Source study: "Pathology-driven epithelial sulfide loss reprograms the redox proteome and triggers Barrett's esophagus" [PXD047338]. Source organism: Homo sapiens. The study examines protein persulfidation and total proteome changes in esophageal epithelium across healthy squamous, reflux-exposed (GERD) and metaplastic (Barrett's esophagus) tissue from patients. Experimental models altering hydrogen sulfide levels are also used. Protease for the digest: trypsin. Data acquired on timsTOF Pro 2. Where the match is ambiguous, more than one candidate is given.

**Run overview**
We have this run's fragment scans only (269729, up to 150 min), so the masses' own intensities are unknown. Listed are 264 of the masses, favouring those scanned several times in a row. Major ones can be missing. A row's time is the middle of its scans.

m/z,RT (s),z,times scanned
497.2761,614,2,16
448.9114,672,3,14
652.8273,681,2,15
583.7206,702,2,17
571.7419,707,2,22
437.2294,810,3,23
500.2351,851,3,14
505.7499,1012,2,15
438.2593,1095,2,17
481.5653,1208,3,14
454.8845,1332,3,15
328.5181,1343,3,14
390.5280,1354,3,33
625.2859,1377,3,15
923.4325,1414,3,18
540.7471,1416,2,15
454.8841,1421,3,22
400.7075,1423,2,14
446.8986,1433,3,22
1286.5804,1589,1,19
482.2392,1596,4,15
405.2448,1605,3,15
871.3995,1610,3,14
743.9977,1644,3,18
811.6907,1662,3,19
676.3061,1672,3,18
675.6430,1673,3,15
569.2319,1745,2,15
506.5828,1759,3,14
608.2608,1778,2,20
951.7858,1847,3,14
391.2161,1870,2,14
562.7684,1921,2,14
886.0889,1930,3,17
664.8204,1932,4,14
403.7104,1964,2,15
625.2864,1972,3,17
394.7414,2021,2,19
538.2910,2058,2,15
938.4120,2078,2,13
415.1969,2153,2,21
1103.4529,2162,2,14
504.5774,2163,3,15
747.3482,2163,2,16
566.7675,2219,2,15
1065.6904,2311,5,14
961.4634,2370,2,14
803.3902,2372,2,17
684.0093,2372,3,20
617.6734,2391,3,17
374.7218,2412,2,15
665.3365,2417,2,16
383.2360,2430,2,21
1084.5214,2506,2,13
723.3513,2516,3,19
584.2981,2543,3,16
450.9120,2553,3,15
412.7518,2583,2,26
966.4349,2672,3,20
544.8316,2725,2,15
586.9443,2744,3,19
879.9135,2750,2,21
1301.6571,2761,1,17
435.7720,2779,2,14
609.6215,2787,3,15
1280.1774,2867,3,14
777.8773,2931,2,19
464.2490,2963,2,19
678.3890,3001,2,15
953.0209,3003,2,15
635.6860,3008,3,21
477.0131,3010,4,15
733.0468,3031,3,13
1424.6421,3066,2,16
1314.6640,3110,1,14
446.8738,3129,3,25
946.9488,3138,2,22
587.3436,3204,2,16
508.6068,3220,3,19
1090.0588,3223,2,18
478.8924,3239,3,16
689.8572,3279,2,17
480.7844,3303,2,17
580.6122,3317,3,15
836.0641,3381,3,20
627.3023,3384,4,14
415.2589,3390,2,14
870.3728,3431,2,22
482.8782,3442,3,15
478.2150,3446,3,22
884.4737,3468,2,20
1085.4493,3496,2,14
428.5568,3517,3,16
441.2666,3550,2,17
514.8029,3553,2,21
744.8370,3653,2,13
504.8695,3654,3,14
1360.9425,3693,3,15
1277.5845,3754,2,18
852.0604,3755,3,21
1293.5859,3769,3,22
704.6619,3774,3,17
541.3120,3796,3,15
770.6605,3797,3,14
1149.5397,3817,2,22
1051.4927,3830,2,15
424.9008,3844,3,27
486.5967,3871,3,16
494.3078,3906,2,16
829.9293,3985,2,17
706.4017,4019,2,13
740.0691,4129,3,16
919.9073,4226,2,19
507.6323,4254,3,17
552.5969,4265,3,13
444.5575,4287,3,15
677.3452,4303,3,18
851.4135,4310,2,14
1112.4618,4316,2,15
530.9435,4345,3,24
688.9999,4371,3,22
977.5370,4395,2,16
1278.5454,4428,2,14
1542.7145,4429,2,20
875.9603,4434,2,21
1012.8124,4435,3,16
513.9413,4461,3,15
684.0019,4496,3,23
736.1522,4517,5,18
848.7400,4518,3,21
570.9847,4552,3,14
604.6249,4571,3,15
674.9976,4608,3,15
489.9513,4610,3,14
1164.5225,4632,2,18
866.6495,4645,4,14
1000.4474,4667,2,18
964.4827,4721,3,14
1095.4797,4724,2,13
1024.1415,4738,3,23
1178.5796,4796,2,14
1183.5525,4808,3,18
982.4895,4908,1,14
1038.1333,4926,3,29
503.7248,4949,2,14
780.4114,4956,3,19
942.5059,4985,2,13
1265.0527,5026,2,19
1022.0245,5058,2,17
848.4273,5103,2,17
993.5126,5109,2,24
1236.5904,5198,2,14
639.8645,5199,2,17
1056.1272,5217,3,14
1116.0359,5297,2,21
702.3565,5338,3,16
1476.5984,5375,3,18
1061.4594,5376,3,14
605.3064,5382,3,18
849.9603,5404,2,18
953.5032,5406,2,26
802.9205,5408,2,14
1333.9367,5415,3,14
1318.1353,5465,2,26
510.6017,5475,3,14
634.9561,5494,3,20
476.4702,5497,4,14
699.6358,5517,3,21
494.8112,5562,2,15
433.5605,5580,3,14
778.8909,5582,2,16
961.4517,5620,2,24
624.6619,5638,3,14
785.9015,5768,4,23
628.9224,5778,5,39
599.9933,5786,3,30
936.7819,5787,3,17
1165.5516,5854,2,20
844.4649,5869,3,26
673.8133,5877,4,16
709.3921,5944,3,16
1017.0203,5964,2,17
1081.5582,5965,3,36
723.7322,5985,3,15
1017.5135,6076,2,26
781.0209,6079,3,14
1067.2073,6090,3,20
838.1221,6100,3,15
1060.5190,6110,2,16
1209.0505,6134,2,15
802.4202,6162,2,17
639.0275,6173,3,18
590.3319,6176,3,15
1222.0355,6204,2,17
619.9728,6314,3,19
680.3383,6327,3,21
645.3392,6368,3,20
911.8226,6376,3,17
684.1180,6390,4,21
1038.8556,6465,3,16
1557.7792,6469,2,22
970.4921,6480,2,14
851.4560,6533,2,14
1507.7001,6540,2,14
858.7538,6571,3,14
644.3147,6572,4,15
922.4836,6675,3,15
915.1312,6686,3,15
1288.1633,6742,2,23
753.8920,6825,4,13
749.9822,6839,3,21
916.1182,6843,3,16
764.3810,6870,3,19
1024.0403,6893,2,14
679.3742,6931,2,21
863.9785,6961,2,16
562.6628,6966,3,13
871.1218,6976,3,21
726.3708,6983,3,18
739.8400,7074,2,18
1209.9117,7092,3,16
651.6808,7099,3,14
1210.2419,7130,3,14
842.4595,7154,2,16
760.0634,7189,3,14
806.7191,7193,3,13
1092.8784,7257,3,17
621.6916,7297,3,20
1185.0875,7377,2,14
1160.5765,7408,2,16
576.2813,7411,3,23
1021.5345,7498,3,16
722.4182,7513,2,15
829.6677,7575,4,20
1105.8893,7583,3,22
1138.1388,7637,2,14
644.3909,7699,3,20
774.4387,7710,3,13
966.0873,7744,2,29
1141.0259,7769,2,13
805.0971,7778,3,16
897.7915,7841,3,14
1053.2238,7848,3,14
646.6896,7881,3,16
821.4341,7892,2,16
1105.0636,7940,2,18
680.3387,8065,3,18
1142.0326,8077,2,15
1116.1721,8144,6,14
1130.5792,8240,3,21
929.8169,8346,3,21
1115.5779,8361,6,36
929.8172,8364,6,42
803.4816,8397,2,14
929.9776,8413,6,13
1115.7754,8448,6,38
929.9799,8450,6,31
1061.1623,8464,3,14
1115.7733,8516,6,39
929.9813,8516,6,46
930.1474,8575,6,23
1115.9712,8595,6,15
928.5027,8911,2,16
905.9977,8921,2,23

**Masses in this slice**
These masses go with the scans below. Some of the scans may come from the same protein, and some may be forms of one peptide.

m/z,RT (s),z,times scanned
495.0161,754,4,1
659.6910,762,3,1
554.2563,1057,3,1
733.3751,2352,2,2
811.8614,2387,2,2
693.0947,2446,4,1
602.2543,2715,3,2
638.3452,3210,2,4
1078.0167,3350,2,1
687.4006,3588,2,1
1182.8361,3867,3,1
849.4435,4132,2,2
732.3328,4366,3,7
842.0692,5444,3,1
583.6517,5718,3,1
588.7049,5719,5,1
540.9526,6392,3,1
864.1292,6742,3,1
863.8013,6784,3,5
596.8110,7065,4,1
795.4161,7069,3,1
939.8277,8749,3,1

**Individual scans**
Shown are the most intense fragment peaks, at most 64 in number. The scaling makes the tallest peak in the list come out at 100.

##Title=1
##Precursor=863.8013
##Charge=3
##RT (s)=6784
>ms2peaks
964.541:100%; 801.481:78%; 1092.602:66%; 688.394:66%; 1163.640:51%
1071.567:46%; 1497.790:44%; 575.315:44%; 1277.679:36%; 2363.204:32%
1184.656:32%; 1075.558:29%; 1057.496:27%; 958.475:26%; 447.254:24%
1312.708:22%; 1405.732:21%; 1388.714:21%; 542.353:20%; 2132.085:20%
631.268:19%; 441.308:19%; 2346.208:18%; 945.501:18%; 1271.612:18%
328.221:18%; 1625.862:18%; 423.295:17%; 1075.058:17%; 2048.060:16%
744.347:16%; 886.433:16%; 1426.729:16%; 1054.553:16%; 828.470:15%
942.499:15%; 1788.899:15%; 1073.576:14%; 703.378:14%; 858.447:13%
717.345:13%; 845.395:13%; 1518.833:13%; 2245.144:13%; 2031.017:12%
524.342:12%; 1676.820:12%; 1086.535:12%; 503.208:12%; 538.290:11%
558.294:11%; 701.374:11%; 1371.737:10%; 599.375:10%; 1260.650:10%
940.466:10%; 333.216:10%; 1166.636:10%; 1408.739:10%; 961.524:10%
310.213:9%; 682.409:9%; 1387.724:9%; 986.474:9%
Matched peaks:
* 310.213 = b3-H2O
* 328.221 = b3
* 333.216 = y3
* 423.295 = b4-H2O
* 441.308 = b4
* 447.254 = y4
* 524.342 = b5-H2O
* 538.290 = y9-NH3 2+
* 542.353 = b5
* 558.294 = y5-NH3
* 575.315 = y5
* 599.375 = b6
* 682.409 = b7-H2O
* 688.394 = y6
* 703.378 = y12 2+
* 801.481 = y7
* 828.470 = b8
* 945.501 = y16 2+
* 964.541 = y8
* 1054.553 = b10-NH3
* 1071.567 = b10
* 1075.058 = y19 2+
* 1075.558 = y9-NH3
* 1092.602 = y9
* 1163.640 = y10
* 1166.636 = b11-H2O
* 1184.656 = b11
* 1260.650 = y11-NH3
* 1277.679 = y11
* 1312.708 = b12
* 1387.724 = y12-H2O
* 1388.714 = y12-NH3
* 1405.732 = y12
* 1408.739 = b13-H2O
* 1426.729 = b13
* 1497.790 = b14
* 1518.833 = y13
* 1625.862 = b15
* 1788.899 = b16
* 2031.017 = y18-NH3
* 2048.060 = y18
* 2132.085 = y19-NH3
* 2245.144 = y20-NH3
* 2346.208 = y21-NH3
* 2363.204 = y21
Top candidate: IITITGTQDQIQNAQYLLQNSVK
ID confidence: confident
Source protein: Heterogeneous nuclear ribonucleoprotein K (HNRNPK, P61978)

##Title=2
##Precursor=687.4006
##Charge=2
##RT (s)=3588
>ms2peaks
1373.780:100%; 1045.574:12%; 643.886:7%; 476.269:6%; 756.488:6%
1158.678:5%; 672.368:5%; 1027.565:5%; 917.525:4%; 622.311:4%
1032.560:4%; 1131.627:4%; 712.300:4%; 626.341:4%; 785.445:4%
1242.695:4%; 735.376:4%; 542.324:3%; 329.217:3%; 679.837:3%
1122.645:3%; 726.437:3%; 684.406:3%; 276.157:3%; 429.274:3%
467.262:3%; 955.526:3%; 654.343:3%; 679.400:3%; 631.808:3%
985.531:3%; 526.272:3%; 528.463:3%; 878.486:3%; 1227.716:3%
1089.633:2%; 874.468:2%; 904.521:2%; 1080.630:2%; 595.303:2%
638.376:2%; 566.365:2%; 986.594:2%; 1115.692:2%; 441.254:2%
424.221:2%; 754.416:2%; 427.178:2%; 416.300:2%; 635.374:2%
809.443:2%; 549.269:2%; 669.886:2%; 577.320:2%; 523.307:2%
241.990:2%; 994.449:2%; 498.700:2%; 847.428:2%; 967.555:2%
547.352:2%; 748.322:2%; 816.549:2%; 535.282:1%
Matched peaks:
* 276.157 = y2
* 329.217 = b3
* 441.254 = b8-NH3 2+
* 476.269 = y4
* 523.307 = y9 2+
* 635.374 = y11-NH3 2+
* 643.886 = y11 2+
* 672.368 = b6
* 785.445 = b7
* 917.525 = y8
* 967.555 = b9-H2O
* 1027.565 = y9-H2O
* 1045.574 = y9
* 1080.630 = b10-H2O
* 1158.678 = y10
* 1227.716 = b11
Top candidate: SKLQSQLLSLEK
ID confidence: confident
Source protein: Dynamin-2 (DNM2, P50570)

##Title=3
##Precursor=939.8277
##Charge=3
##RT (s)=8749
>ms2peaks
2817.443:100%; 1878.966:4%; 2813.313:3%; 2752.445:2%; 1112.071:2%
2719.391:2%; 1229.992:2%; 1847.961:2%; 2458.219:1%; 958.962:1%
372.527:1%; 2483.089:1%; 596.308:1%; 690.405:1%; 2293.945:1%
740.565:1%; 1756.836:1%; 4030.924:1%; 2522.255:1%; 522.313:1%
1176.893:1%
Matched peaks:
* 522.313 = y4
* 596.308 = b6
* 2522.255 = y21
* 2817.443 = p
Top candidate: VPVGDQPPDIEYQIKDM(+15.99)ILQFISR
ID confidence: tentative
Source protein: Dynamin-2 (DNM2, P50570), if the peptide is right

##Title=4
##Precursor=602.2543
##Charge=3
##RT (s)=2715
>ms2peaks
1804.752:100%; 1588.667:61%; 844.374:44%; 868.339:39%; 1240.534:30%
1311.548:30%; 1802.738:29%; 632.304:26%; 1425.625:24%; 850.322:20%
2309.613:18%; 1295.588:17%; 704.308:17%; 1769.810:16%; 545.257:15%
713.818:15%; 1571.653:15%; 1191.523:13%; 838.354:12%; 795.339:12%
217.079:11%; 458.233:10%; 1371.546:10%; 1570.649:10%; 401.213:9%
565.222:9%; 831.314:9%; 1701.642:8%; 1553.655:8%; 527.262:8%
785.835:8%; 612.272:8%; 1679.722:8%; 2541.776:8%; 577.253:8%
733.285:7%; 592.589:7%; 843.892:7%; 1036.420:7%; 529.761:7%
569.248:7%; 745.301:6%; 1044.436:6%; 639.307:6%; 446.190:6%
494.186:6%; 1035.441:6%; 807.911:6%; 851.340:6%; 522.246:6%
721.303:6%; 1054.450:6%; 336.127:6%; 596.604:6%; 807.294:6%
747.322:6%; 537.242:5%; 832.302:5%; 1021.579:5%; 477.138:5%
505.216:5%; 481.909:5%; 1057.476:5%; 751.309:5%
Matched peaks:
* 217.079 = b2
* 401.213 = y3
* 458.233 = y4
* 494.186 = b4
* 527.262 = y5-H2O
* 545.257 = y5
* 565.222 = b5
* 577.253 = y11 2+
* 632.304 = y6
* 704.308 = y14-H2O 2+
* 785.835 = y15-H2O 2+
* 838.354 = b8
* 850.322 = y8-H2O
* 868.339 = y8
* 1036.420 = y10-H2O
* 1054.450 = y10
* 1240.534 = y12
* 1425.625 = y14
* 1570.649 = y15-H2O
* 1571.653 = y15-NH3
* 1588.667 = y15
* 1804.752 = p
Top candidate: TDYNASVSVPDSSGPER with an aluminium ion in place of three protons (+23.958 Da); the site is not settled
ID confidence: fairly confident
Source protein: Heterogeneous nuclear ribonucleoprotein K (HNRNPK, P61978)

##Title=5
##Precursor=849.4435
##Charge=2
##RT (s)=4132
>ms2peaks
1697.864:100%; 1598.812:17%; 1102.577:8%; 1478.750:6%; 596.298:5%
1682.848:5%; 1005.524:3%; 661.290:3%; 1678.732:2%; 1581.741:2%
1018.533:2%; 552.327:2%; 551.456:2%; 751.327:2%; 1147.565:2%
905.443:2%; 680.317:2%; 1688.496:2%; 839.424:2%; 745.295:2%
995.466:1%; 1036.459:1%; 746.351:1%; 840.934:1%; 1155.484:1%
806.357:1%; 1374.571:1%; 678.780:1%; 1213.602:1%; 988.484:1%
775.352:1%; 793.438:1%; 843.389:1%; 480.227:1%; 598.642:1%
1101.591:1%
Matched peaks:
* 596.298 = b6
* 793.438 = y6
* 840.934 = p-NH3 2+
* 905.443 = b9
* 988.484 = y8-NH3
* 1005.524 = y8
* 1018.533 = b10
* 1102.577 = y9
* 1147.565 = b11
* 1213.602 = y10-NH3
* 1598.812 = y14
Top candidate: VPVGDQPPDIEYQIK
ID confidence: fairly confident
Source protein: Dynamin-2 (DNM2, P50570)

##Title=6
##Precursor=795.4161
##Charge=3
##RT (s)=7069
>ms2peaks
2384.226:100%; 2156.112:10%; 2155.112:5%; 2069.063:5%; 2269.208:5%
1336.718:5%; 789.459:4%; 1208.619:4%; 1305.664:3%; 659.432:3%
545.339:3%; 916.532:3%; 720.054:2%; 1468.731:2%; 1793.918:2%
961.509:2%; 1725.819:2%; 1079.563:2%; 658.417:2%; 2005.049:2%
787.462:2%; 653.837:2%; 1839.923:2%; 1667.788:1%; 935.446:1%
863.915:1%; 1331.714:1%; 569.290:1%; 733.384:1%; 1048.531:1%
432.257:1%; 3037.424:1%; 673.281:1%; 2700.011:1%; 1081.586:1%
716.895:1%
Matched peaks:
* 432.257 = y4
* 545.339 = y5
* 658.417 = y6
* 716.895 = y12-NH3 2+
* 787.462 = y7
* 863.915 = b14 2+
* 935.446 = b8
* 961.509 = y16 2+
* 1048.531 = b9
* 1079.563 = y9
* 1208.619 = y10
* 1305.664 = b11
* 1336.718 = y11
* 1468.731 = b12
* 1793.918 = y15
* 1839.923 = b15
* 2069.063 = y17
* 2156.112 = y18
* 2269.208 = y19
* 2384.226 = p
Top candidate: DLSFKDTQLKEYEELLASVR
ID confidence: confident
Source protein: Protein POF1B (POF1B, Q8WVV4)

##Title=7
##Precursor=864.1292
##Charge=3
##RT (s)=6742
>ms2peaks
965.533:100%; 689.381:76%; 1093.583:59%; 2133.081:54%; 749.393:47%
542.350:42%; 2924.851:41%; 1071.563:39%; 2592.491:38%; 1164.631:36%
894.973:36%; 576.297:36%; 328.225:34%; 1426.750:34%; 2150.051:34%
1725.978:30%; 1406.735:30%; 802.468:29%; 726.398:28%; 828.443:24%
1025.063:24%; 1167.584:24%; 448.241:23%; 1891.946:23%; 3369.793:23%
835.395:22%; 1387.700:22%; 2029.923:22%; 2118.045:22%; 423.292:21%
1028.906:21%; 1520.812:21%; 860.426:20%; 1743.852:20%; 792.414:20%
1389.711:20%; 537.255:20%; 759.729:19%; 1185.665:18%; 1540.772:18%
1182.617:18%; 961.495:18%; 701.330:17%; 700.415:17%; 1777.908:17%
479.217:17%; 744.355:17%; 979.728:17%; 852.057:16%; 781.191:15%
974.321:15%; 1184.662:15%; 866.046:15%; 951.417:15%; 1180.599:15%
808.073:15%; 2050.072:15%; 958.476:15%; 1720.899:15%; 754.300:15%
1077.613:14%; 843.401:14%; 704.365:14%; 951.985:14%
Relative to scan 1, this peptide measures about 0.98 Da heavier. Shared peaks include scan 1's b3, b5, b10, b11 and b13. Shifted by that mass: scan 1's y4 to 448.241, y5 to 576.297, y6 to 689.381, y7 to 802.468, y8 to 965.533.
Matched peaks:
* 328.225 = b3
* 423.292 = b4-H2O
* 448.241 = y4
* 542.350 = b5
* 576.297 = y5
* 689.381 = y6
* 700.415 = b7
* 802.468 = y7
* 965.533 = y8
* 1071.563 = b10
* 1093.583 = y9
* 1164.631 = y10
* 1182.617 = y21 2+
* 1184.662 = b11
* 1185.665 = b11 13C
* 1389.711 = y12-NH3
* 1406.735 = y12
* 1426.750 = b13
* 2133.081 = y19-NH3
* 2150.051 = y19
Top candidate: IITITGTQDQIQNAQYLLQN(+0.98)SVK
ID confidence: fairly confident
Source protein: Heterogeneous nuclear ribonucleoprotein K (HNRNPK, P61978)

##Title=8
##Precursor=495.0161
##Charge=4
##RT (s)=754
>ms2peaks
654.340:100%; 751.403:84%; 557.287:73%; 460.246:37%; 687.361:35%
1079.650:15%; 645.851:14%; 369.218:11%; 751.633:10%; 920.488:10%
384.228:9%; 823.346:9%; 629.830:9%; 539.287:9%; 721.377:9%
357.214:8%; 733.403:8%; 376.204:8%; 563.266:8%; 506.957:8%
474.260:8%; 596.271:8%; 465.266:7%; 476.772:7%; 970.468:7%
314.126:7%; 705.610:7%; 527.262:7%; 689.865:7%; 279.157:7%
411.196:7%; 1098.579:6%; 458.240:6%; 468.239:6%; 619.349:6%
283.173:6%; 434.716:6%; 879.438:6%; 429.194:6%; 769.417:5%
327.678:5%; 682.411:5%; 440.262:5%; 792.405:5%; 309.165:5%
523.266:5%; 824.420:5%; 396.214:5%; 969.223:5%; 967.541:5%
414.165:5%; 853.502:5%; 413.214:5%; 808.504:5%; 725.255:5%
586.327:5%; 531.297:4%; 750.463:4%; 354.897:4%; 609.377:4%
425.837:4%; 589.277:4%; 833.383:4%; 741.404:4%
Matched peaks:
* 327.678 = y6 2+
* 357.214 = b3
* 376.204 = y7 2+
* 460.246 = y4
* 474.260 = b13 3+
* 539.287 = y5-H2O
* 557.287 = y5
* 645.851 = y12 2+
* 654.340 = y6
* 687.361 = b6
* 751.403 = y7
* 1098.579 = b10
Top candidate: KEVDSKPVSQKPPPPSEK
ID confidence: fairly confident
Source protein: BAG family molecular chaperone regulator 3 (BAG3, O95817)

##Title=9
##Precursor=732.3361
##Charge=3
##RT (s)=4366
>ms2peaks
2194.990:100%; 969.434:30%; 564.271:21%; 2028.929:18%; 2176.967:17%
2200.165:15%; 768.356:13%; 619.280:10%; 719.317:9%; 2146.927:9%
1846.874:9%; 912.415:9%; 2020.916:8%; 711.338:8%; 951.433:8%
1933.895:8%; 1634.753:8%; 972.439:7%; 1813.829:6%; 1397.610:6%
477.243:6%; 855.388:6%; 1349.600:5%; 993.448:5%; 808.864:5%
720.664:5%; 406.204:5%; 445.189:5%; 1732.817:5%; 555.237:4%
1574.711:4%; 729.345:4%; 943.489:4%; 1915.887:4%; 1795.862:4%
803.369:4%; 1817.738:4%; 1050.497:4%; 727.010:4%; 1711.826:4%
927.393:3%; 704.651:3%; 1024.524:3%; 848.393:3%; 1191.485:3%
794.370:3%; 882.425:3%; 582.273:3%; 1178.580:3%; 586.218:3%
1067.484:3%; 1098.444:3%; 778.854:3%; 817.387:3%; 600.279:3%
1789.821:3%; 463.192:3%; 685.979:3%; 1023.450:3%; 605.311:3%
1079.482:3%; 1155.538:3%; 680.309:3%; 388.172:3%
Matched peaks: no assignments
Top candidate: unassigned

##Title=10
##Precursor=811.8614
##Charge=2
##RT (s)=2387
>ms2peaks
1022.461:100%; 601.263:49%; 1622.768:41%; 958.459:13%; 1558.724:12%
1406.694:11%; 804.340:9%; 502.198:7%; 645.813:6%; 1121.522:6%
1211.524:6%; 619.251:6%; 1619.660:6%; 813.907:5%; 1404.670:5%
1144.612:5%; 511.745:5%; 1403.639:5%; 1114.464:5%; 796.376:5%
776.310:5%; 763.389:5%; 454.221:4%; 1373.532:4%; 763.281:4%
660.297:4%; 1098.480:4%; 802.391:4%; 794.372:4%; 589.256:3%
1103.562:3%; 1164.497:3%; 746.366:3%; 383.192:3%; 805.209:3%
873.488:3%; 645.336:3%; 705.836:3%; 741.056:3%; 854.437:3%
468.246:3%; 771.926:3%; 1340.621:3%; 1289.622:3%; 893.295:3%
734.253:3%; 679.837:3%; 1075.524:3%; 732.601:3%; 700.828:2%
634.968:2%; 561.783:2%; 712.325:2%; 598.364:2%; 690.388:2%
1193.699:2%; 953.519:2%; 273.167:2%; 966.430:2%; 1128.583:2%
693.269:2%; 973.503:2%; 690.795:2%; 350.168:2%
Matched peaks: no assignments
Top candidate: unknown

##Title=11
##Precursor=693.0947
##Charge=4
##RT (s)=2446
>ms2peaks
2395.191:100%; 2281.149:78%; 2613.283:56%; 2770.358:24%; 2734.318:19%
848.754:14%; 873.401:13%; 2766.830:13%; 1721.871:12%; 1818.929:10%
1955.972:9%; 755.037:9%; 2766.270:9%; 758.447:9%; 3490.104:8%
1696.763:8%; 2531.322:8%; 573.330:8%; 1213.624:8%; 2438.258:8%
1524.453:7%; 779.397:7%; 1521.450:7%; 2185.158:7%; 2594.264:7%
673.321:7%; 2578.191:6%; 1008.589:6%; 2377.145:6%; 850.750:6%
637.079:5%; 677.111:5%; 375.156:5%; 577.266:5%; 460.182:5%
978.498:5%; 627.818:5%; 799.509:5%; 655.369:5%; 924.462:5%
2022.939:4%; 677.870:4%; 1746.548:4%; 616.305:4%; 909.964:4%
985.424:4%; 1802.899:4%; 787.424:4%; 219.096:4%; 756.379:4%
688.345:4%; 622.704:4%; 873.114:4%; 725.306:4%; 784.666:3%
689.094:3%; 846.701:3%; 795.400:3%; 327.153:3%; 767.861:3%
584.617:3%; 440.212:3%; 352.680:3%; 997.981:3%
Matched peaks:
* 440.212 = int NPVE
* 573.330 = y5
* 758.447 = y7
* 909.964 = y17 2+
* 978.498 = y18 2+
* 1008.589 = y9
* 1818.929 = y17
* 1955.972 = y18
* 2281.149 = y21
* 2395.191 = y22
* 2578.191 = b25-NH3
* 2613.283 = y24
Top candidate: GVAM(+15.99)NPVEHP(+15.99)FGGGNHQHIGKPSTIR
ID confidence: doubtful
Competing matches: GVAM(+15.99)NPVEHPFGGGNH(+15.99)QHIGKPSTIR, doubtful
These differ only in where the modification sits.
Source protein: Large ribosomal subunit protein uL2 (RPL8, P62917), if the peptide is right

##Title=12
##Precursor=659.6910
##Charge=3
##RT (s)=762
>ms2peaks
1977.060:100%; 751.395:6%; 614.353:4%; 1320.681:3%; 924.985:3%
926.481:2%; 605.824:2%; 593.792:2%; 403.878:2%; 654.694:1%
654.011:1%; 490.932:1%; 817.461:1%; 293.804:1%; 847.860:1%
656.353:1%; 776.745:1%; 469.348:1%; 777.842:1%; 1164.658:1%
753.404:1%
Matched peaks:
* 654.011 = p-NH3 3+
* 751.395 = y7
* 924.985 = y17 2+
* 1977.060 = p
Top candidate: KEVDSKPVSQKPPPPSEK
ID confidence: tentative
Source protein: BAG family molecular chaperone regulator 3 (BAG3, O95817), if the peptide is right

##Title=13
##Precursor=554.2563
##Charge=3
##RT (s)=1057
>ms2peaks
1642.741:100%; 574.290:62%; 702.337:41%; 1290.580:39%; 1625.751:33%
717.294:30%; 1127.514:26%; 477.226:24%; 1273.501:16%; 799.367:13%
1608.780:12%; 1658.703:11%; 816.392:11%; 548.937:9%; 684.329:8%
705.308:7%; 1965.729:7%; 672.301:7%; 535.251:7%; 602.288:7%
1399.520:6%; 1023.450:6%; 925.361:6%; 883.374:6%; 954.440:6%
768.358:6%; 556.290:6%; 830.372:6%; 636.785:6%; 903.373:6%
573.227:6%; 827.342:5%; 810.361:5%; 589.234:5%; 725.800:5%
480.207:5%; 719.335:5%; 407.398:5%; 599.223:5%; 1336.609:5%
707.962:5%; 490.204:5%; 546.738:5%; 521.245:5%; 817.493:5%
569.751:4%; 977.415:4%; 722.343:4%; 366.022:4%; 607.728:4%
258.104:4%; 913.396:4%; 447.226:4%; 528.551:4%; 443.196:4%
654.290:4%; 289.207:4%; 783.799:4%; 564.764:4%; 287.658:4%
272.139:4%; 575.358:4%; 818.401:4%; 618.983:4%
Matched peaks:
* 258.104 = b2
* 272.139 = y3-NH3
* 477.226 = y9 2+
* 480.207 = b8 2+
* 556.290 = y6-H2O
* 574.290 = y6
* 636.785 = y12-H2O 2+
* 684.329 = y7-H2O
* 702.337 = y13 2+
* 799.367 = y8-NH3
* 816.392 = y8
* 1023.450 = y10-NH3
* 1127.514 = y11
* 1290.580 = y12
Top candidate: QEIYSSHNQPSTGGR
ID confidence: confident
Source protein: Protein POF1B (POF1B, Q8WVV4)

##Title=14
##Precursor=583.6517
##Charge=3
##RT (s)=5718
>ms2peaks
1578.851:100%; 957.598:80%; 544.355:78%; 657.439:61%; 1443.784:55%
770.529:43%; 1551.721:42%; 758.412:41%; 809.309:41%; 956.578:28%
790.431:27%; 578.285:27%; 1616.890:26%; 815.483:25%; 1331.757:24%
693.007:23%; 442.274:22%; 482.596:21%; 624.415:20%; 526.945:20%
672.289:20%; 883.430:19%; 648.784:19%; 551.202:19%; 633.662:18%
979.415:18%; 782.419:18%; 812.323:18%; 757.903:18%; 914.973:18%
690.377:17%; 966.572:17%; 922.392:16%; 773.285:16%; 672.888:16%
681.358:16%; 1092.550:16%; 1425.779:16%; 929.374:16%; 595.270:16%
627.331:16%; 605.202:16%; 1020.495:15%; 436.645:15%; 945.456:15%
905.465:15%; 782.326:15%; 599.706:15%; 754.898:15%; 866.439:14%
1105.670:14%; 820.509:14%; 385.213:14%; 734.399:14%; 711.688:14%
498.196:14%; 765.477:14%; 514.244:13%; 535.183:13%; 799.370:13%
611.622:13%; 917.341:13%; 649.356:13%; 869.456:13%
Matched peaks:
* 526.945 = y14 3+
* 544.355 = y5
* 657.439 = y6
* 681.358 = y12-NH3 2+
* 770.529 = y7
* 956.578 = y9
* 979.415 = b9
* 1443.784 = y13-CH4SO
* 1578.851 = y14
Top candidate: AVAEM(+15.99)QFGELLAAVRK
ID confidence: fairly confident
Source protein: Tripartite motif-containing protein 16 (TRIM16, O95361)

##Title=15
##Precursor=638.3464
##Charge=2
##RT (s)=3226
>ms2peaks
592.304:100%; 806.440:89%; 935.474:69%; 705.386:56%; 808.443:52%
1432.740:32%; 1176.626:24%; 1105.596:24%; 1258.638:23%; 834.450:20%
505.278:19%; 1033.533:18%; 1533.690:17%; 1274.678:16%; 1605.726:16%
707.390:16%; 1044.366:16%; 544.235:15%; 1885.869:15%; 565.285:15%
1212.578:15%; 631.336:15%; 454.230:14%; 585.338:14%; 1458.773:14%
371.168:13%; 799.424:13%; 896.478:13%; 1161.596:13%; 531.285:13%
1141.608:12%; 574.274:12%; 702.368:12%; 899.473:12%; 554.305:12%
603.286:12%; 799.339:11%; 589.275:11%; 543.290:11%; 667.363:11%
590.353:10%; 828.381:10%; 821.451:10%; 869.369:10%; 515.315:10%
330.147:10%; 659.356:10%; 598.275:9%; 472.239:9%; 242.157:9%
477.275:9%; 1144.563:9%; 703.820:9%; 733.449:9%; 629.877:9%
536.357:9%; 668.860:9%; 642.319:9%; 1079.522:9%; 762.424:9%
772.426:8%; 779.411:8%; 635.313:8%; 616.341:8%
Matched peaks:
* 505.278 = y5
* 592.304 = y6
* 705.386 = y7
* 806.440 = y8
* 935.474 = y9
* 1105.596 = y11
* 1176.626 = y12
Top candidate: VAGLETISTATGR
ID confidence: confident
Source protein: Delta(14)-sterol reductase TM7SF2 (TM7SF2, O76062)

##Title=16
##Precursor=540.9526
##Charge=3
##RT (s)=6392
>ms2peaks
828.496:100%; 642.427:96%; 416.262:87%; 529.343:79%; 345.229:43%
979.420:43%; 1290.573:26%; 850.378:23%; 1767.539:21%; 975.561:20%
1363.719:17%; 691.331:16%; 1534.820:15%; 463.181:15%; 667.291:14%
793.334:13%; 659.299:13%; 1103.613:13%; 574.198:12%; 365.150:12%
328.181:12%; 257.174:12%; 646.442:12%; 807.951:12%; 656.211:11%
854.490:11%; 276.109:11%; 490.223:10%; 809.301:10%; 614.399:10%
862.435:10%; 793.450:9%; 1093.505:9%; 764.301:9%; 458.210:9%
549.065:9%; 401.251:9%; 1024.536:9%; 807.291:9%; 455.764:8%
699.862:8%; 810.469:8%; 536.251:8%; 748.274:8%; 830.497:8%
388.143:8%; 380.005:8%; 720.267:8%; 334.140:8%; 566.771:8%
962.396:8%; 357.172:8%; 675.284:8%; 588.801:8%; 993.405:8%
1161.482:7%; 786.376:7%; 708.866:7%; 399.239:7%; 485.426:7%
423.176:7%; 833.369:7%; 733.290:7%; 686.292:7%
Compared with scan 14, this peptide measures about 128.10 Da lighter. Shared peaks include that scan's b9. Moved by the same mass: scan 14's y5 to 416.262 (y4 here), y6 to 529.343 (y5 here), y7 to 642.427 (y6 here), y9 to 828.496 (y8 here).
Matched peaks:
* 334.140 = int FGE
* 345.229 = y3
* 399.239 = y4-NH3
* 416.262 = y4
* 529.343 = y5
* 642.427 = y6
* 786.376 = b8-CH4SO
* 828.496 = y8
* 850.378 = b8
* 962.396 = b9-NH3
* 975.561 = y9
* 979.420 = b9
* 1103.613 = y10
Top candidate: AVAEM(+15.99)QFGELLAAVR
ID confidence: confident
Source protein: Tripartite motif-containing protein 16 (TRIM16, O95361)

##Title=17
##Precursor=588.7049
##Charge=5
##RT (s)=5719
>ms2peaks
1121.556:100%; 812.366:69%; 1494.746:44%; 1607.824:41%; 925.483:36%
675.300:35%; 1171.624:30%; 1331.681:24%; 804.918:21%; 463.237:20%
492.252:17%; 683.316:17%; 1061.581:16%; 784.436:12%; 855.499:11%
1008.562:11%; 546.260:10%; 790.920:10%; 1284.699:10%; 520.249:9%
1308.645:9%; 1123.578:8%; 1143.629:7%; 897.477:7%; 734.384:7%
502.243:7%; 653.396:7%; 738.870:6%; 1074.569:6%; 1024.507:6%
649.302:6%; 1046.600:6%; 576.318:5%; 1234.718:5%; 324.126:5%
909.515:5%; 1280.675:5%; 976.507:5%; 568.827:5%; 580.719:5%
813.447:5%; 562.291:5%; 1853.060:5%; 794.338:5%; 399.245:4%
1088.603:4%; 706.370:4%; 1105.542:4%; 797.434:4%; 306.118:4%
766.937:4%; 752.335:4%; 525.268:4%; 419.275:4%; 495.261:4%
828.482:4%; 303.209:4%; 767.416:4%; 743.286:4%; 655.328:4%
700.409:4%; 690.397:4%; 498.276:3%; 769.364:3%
Matched peaks:
* 306.118 = b3-H2O
* 324.126 = b3
* 463.237 = y8 2+
* 492.252 = a5
* 502.243 = b5-H2O
* 520.249 = b5
* 546.260 = y5
* 675.300 = y6
* 683.316 = b6
* 794.338 = y7-H2O
* 804.918 = b14 2+
* 812.366 = y7
* 1024.507 = y9
* 1121.556 = y10
* 1331.681 = y12
* 1607.824 = y14
Top candidate: EGHPVYPQ(+0.98)LRPGYIPIPVLHEGAENR
ID confidence: doubtful
Competing matches: EGHPVYPQLRPGYIPIPVLHEGAENR selected as M+1, doubtful
Source protein: BAG family molecular chaperone regulator 3 (BAG3, O95817), if the peptide is right

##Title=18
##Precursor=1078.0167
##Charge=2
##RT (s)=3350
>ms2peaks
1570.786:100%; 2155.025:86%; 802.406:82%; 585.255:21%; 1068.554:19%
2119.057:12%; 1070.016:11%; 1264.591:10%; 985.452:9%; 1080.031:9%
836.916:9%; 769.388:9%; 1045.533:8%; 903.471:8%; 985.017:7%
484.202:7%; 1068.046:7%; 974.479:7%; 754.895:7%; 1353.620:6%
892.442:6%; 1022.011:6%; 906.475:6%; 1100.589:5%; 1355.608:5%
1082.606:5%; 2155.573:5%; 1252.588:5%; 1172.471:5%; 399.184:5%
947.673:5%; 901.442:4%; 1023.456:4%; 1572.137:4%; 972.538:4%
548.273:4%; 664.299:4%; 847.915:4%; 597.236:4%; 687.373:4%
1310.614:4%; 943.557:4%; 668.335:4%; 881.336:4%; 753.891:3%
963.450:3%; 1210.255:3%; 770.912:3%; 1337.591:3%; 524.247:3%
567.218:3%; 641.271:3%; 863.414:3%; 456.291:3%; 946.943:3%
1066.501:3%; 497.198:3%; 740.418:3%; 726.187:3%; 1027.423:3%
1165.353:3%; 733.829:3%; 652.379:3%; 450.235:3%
Matched peaks:
* 450.235 = y4
* 484.202 = b5
* 585.255 = b6
* 664.299 = b7-H2O
* 802.406 = y8
* 863.414 = y18-NH3 2+
* 892.442 = b9
* 903.471 = y9
* 974.479 = y10
* 1045.533 = y11
* 1252.588 = b13
* 1353.620 = b14
* 1570.786 = y16
* 2155.025 = p
Top candidate: DAPEATPPIAM(+15.99)AATPPASTSSR
ID confidence: fairly confident
Source protein: Pleckstrin homology-like domain family B member 3 (PHLDB3, Q6NSJ2)

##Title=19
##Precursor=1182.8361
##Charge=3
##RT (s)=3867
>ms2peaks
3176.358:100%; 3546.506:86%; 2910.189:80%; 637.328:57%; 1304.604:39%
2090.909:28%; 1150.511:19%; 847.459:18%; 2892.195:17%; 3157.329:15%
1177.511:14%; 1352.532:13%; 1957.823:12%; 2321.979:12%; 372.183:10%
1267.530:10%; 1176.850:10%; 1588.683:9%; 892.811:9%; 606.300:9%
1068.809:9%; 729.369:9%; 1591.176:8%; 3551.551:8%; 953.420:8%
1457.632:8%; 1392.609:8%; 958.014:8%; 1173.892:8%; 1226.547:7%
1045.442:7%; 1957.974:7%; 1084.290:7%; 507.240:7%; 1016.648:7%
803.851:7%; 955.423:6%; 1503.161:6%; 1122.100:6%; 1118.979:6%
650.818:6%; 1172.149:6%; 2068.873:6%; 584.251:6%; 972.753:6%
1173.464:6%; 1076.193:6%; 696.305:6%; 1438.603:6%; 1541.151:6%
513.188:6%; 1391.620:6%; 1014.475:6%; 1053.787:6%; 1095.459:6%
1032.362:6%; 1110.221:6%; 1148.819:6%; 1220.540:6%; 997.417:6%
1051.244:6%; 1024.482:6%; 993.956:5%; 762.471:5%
Matched peaks:
* 372.183 = b4
* 507.240 = y5
* 584.251 = int PVEEE
* 606.300 = y6
* 637.328 = b7
* 696.305 = y13 2+
* 803.851 = y16 2+
* 847.459 = b9
* 953.420 = y19 2+
* 1014.475 = b10
* 1045.442 = y21 2+
* 1176.850 = p-H2O 3+
* 1226.547 = b12
* 1304.604 = y12
* 1391.620 = y13
* 1457.632 = b15
* 1588.683 = y16-H2O
* 2321.979 = b25-H2O
* 2892.195 = y29-H2O
* 2910.189 = y29
* 3157.329 = y32-H2O
* 3546.506 = p
Top candidate: ATAQPPAPLS(+79.97)PDSGSPSPDSGSASPVEEEDVGSSEK
ID confidence: leaning
Competing matches: ATAQPPAPLSPDSGS(+79.97)PSPDSGSASPVEEEDVGSSEK, doubtful
These differ only in where the modification sits.
Source protein: Tripartite motif-containing protein 16 (TRIM16, O95361)

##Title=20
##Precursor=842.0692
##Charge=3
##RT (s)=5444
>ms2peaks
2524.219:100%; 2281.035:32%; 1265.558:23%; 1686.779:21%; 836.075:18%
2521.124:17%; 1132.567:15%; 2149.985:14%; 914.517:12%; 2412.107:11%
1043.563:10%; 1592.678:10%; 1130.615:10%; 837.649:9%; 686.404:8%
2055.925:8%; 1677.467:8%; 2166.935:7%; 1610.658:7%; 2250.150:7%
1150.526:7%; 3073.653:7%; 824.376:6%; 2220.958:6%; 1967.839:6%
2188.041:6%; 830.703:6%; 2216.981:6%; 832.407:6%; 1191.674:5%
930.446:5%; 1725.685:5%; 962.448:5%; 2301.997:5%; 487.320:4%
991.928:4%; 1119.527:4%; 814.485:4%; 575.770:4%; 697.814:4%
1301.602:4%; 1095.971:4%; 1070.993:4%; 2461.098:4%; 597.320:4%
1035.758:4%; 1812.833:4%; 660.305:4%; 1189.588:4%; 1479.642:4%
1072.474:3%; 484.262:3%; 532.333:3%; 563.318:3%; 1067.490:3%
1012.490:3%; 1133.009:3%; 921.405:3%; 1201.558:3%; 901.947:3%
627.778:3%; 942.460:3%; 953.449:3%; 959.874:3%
Matched peaks:
* 575.770 = b11 2+
* 686.404 = y6
* 697.814 = b13 2+
* 836.075 = p-H2O 3+
* 914.517 = y8
* 962.448 = b9
* 1043.563 = y9
* 1130.615 = y10
* 1150.526 = b11
* 1265.558 = b12
* 1592.678 = b15-H2O
* 1610.658 = b15
* 1725.685 = b16
* 1967.839 = b18
* 2281.035 = b21
Top candidate: IGGSKQDFESTDESEDIESLIPK
ID confidence: fairly confident
Source protein: Protein POF1B (POF1B, Q8WVV4)

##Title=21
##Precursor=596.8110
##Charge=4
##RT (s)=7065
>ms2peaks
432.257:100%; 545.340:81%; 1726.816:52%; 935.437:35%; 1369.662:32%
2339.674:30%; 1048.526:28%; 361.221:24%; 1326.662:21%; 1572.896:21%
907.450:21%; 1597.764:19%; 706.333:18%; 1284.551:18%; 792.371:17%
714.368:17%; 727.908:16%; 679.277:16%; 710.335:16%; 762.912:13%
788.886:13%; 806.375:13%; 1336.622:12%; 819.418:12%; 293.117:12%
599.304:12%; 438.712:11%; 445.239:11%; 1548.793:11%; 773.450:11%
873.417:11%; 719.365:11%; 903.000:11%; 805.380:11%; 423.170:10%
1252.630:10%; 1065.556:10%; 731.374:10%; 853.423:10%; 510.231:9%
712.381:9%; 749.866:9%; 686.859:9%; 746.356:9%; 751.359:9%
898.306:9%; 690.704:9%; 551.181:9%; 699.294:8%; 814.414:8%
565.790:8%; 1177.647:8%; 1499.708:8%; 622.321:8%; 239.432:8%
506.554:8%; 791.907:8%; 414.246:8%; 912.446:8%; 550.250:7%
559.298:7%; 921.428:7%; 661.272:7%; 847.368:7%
Same neutral mass as scan 6, in a different charge state and at about the same time. Shared peaks include scan 6's b8, b9, y4 and y5.
Matched peaks:
* 361.221 = y3
* 414.246 = y4-H2O
* 432.257 = y4
* 545.340 = y5
* 550.250 = int KEYE
* 706.333 = b6
* 719.365 = y18 3+
* 907.450 = a8
* 935.437 = b8
* 1048.526 = b9
* 1597.764 = b13
* 1726.816 = b14
Top candidate: DLSFKDTQLKEYEELLASVR
ID confidence: fairly confident
Source protein: Protein POF1B (POF1B, Q8WVV4)

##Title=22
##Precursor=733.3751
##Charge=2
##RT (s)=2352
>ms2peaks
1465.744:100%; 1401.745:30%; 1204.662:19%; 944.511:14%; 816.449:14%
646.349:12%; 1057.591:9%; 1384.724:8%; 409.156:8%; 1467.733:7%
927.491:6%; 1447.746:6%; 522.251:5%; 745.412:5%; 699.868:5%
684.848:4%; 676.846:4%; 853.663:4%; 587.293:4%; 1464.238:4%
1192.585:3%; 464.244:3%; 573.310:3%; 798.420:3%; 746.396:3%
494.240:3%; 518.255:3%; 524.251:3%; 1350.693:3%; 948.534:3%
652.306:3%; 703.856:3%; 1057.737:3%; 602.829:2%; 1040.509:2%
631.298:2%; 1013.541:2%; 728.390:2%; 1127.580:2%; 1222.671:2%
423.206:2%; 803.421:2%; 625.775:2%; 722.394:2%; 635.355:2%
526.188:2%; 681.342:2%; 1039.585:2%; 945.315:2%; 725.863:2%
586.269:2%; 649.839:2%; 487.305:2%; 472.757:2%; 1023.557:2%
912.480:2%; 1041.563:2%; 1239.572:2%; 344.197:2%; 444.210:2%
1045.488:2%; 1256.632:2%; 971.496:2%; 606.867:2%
Matched peaks:
* 409.156 = b3
* 464.244 = y8-NH3 2+
* 472.757 = y8 2+
* 518.255 = y4
* 587.293 = b10-H2O 2+
* 602.829 = y10 2+
* 646.349 = y5
* 728.390 = y6-NH3
* 745.412 = y6
* 816.449 = y7
* 927.491 = y8-NH3
* 944.511 = y8
* 1013.541 = b9-CH4SO
* 1039.585 = y9-H2O
* 1057.591 = y9
* 1127.580 = b10-CH4SO
* 1204.662 = y10
* 1465.744 = p
Top candidate: NM(+15.99)FLQAVKENQK
ID confidence: confident
Source protein: Protein diaphanous homolog 1 (DIAPH1, O60610)

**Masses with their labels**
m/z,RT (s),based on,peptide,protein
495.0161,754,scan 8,KEVDSKPVSQKPPPPSEK,BAG3
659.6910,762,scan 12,KEVDSKPVSQKPPPPSEK (uncertain),"BAG3, if the peptide is right"
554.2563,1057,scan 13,QEIYSSHNQPSTGGR,POF1B
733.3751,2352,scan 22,NM(+15.99)FLQAVKENQK,DIAPH1
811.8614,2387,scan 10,unknown,-
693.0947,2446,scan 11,GVAM(+15.99)NPVEHP(+15.99)FGGGNHQHIGKPSTIR (only a guess),"RPL8, if the peptide is right"
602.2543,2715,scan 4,"TDYNASVSVPDSSGPER, carrying an aluminium ion in place of three protons (+23.958 Da) at an undetermined site",HNRNPK
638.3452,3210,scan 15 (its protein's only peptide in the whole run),VAGLETISTATGR,TM7SF2 (rests on one peptide)
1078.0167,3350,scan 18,DAPEATPPIAM(+15.99)AATPPASTSSR,PHLDB3
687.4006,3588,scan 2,SKLQSQLLSLEK,DNM2
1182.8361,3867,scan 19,ATAQPPAPLS(+79.97)PDSGSPSPDSGSASPVEEEDVGSSEK (site uncertain),TRIM16
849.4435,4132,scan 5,VPVGDQPPDIEYQIK,DNM2
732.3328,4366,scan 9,unknown,-
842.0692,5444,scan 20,IGGSKQDFESTDESEDIESLIPK,POF1B
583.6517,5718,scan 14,AVAEM(+15.99)QFGELLAAVRK,TRIM16
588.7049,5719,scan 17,EGHPVYPQ(+0.98)LRPGYIPIPVLHEGAENR (only a guess),"BAG3, if the peptide is right"
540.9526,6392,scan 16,AVAEM(+15.99)QFGELLAAVR,TRIM16
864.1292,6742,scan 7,IITITGTQDQIQNAQYLLQN(+0.98)SVK,HNRNPK
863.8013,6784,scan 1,IITITGTQDQIQNAQYLLQNSVK,HNRNPK
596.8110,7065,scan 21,DLSFKDTQLKEYEELLASVR,POF1B
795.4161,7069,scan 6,DLSFKDTQLKEYEELLASVR,POF1B
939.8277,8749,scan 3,VPVGDQPPDIEYQIKDM(+15.99)ILQFISR (uncertain),"DNM2, if the peptide is right"

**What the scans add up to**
- Scans 1, 4 and 7: 2 peptides of Heterogeneous nuclear ribonucleoprotein K (HNRNPK, P61978). These scans cover residues 70-86 and 434-456 of its 463 residues.
- Scans 2 and 5: 2 peptides of Dynamin-2 (DNM2, P50570). These scans cover residues 143-157 and 298-309 of its 870 residues. Scan 3 may belong here too.
- Scans 6, 13, 20 and 21: 3 peptides of Protein POF1B (POF1B, Q8WVV4). These scans cover residues 282-304, 362-381 and 529-543 of its 589 residues.
- Scans 14, 16 and 19: 3 peptides of Tripartite motif-containing protein 16 (TRIM16, O95361). These scans cover residues 15-50 and 213-228 of its 564 residues.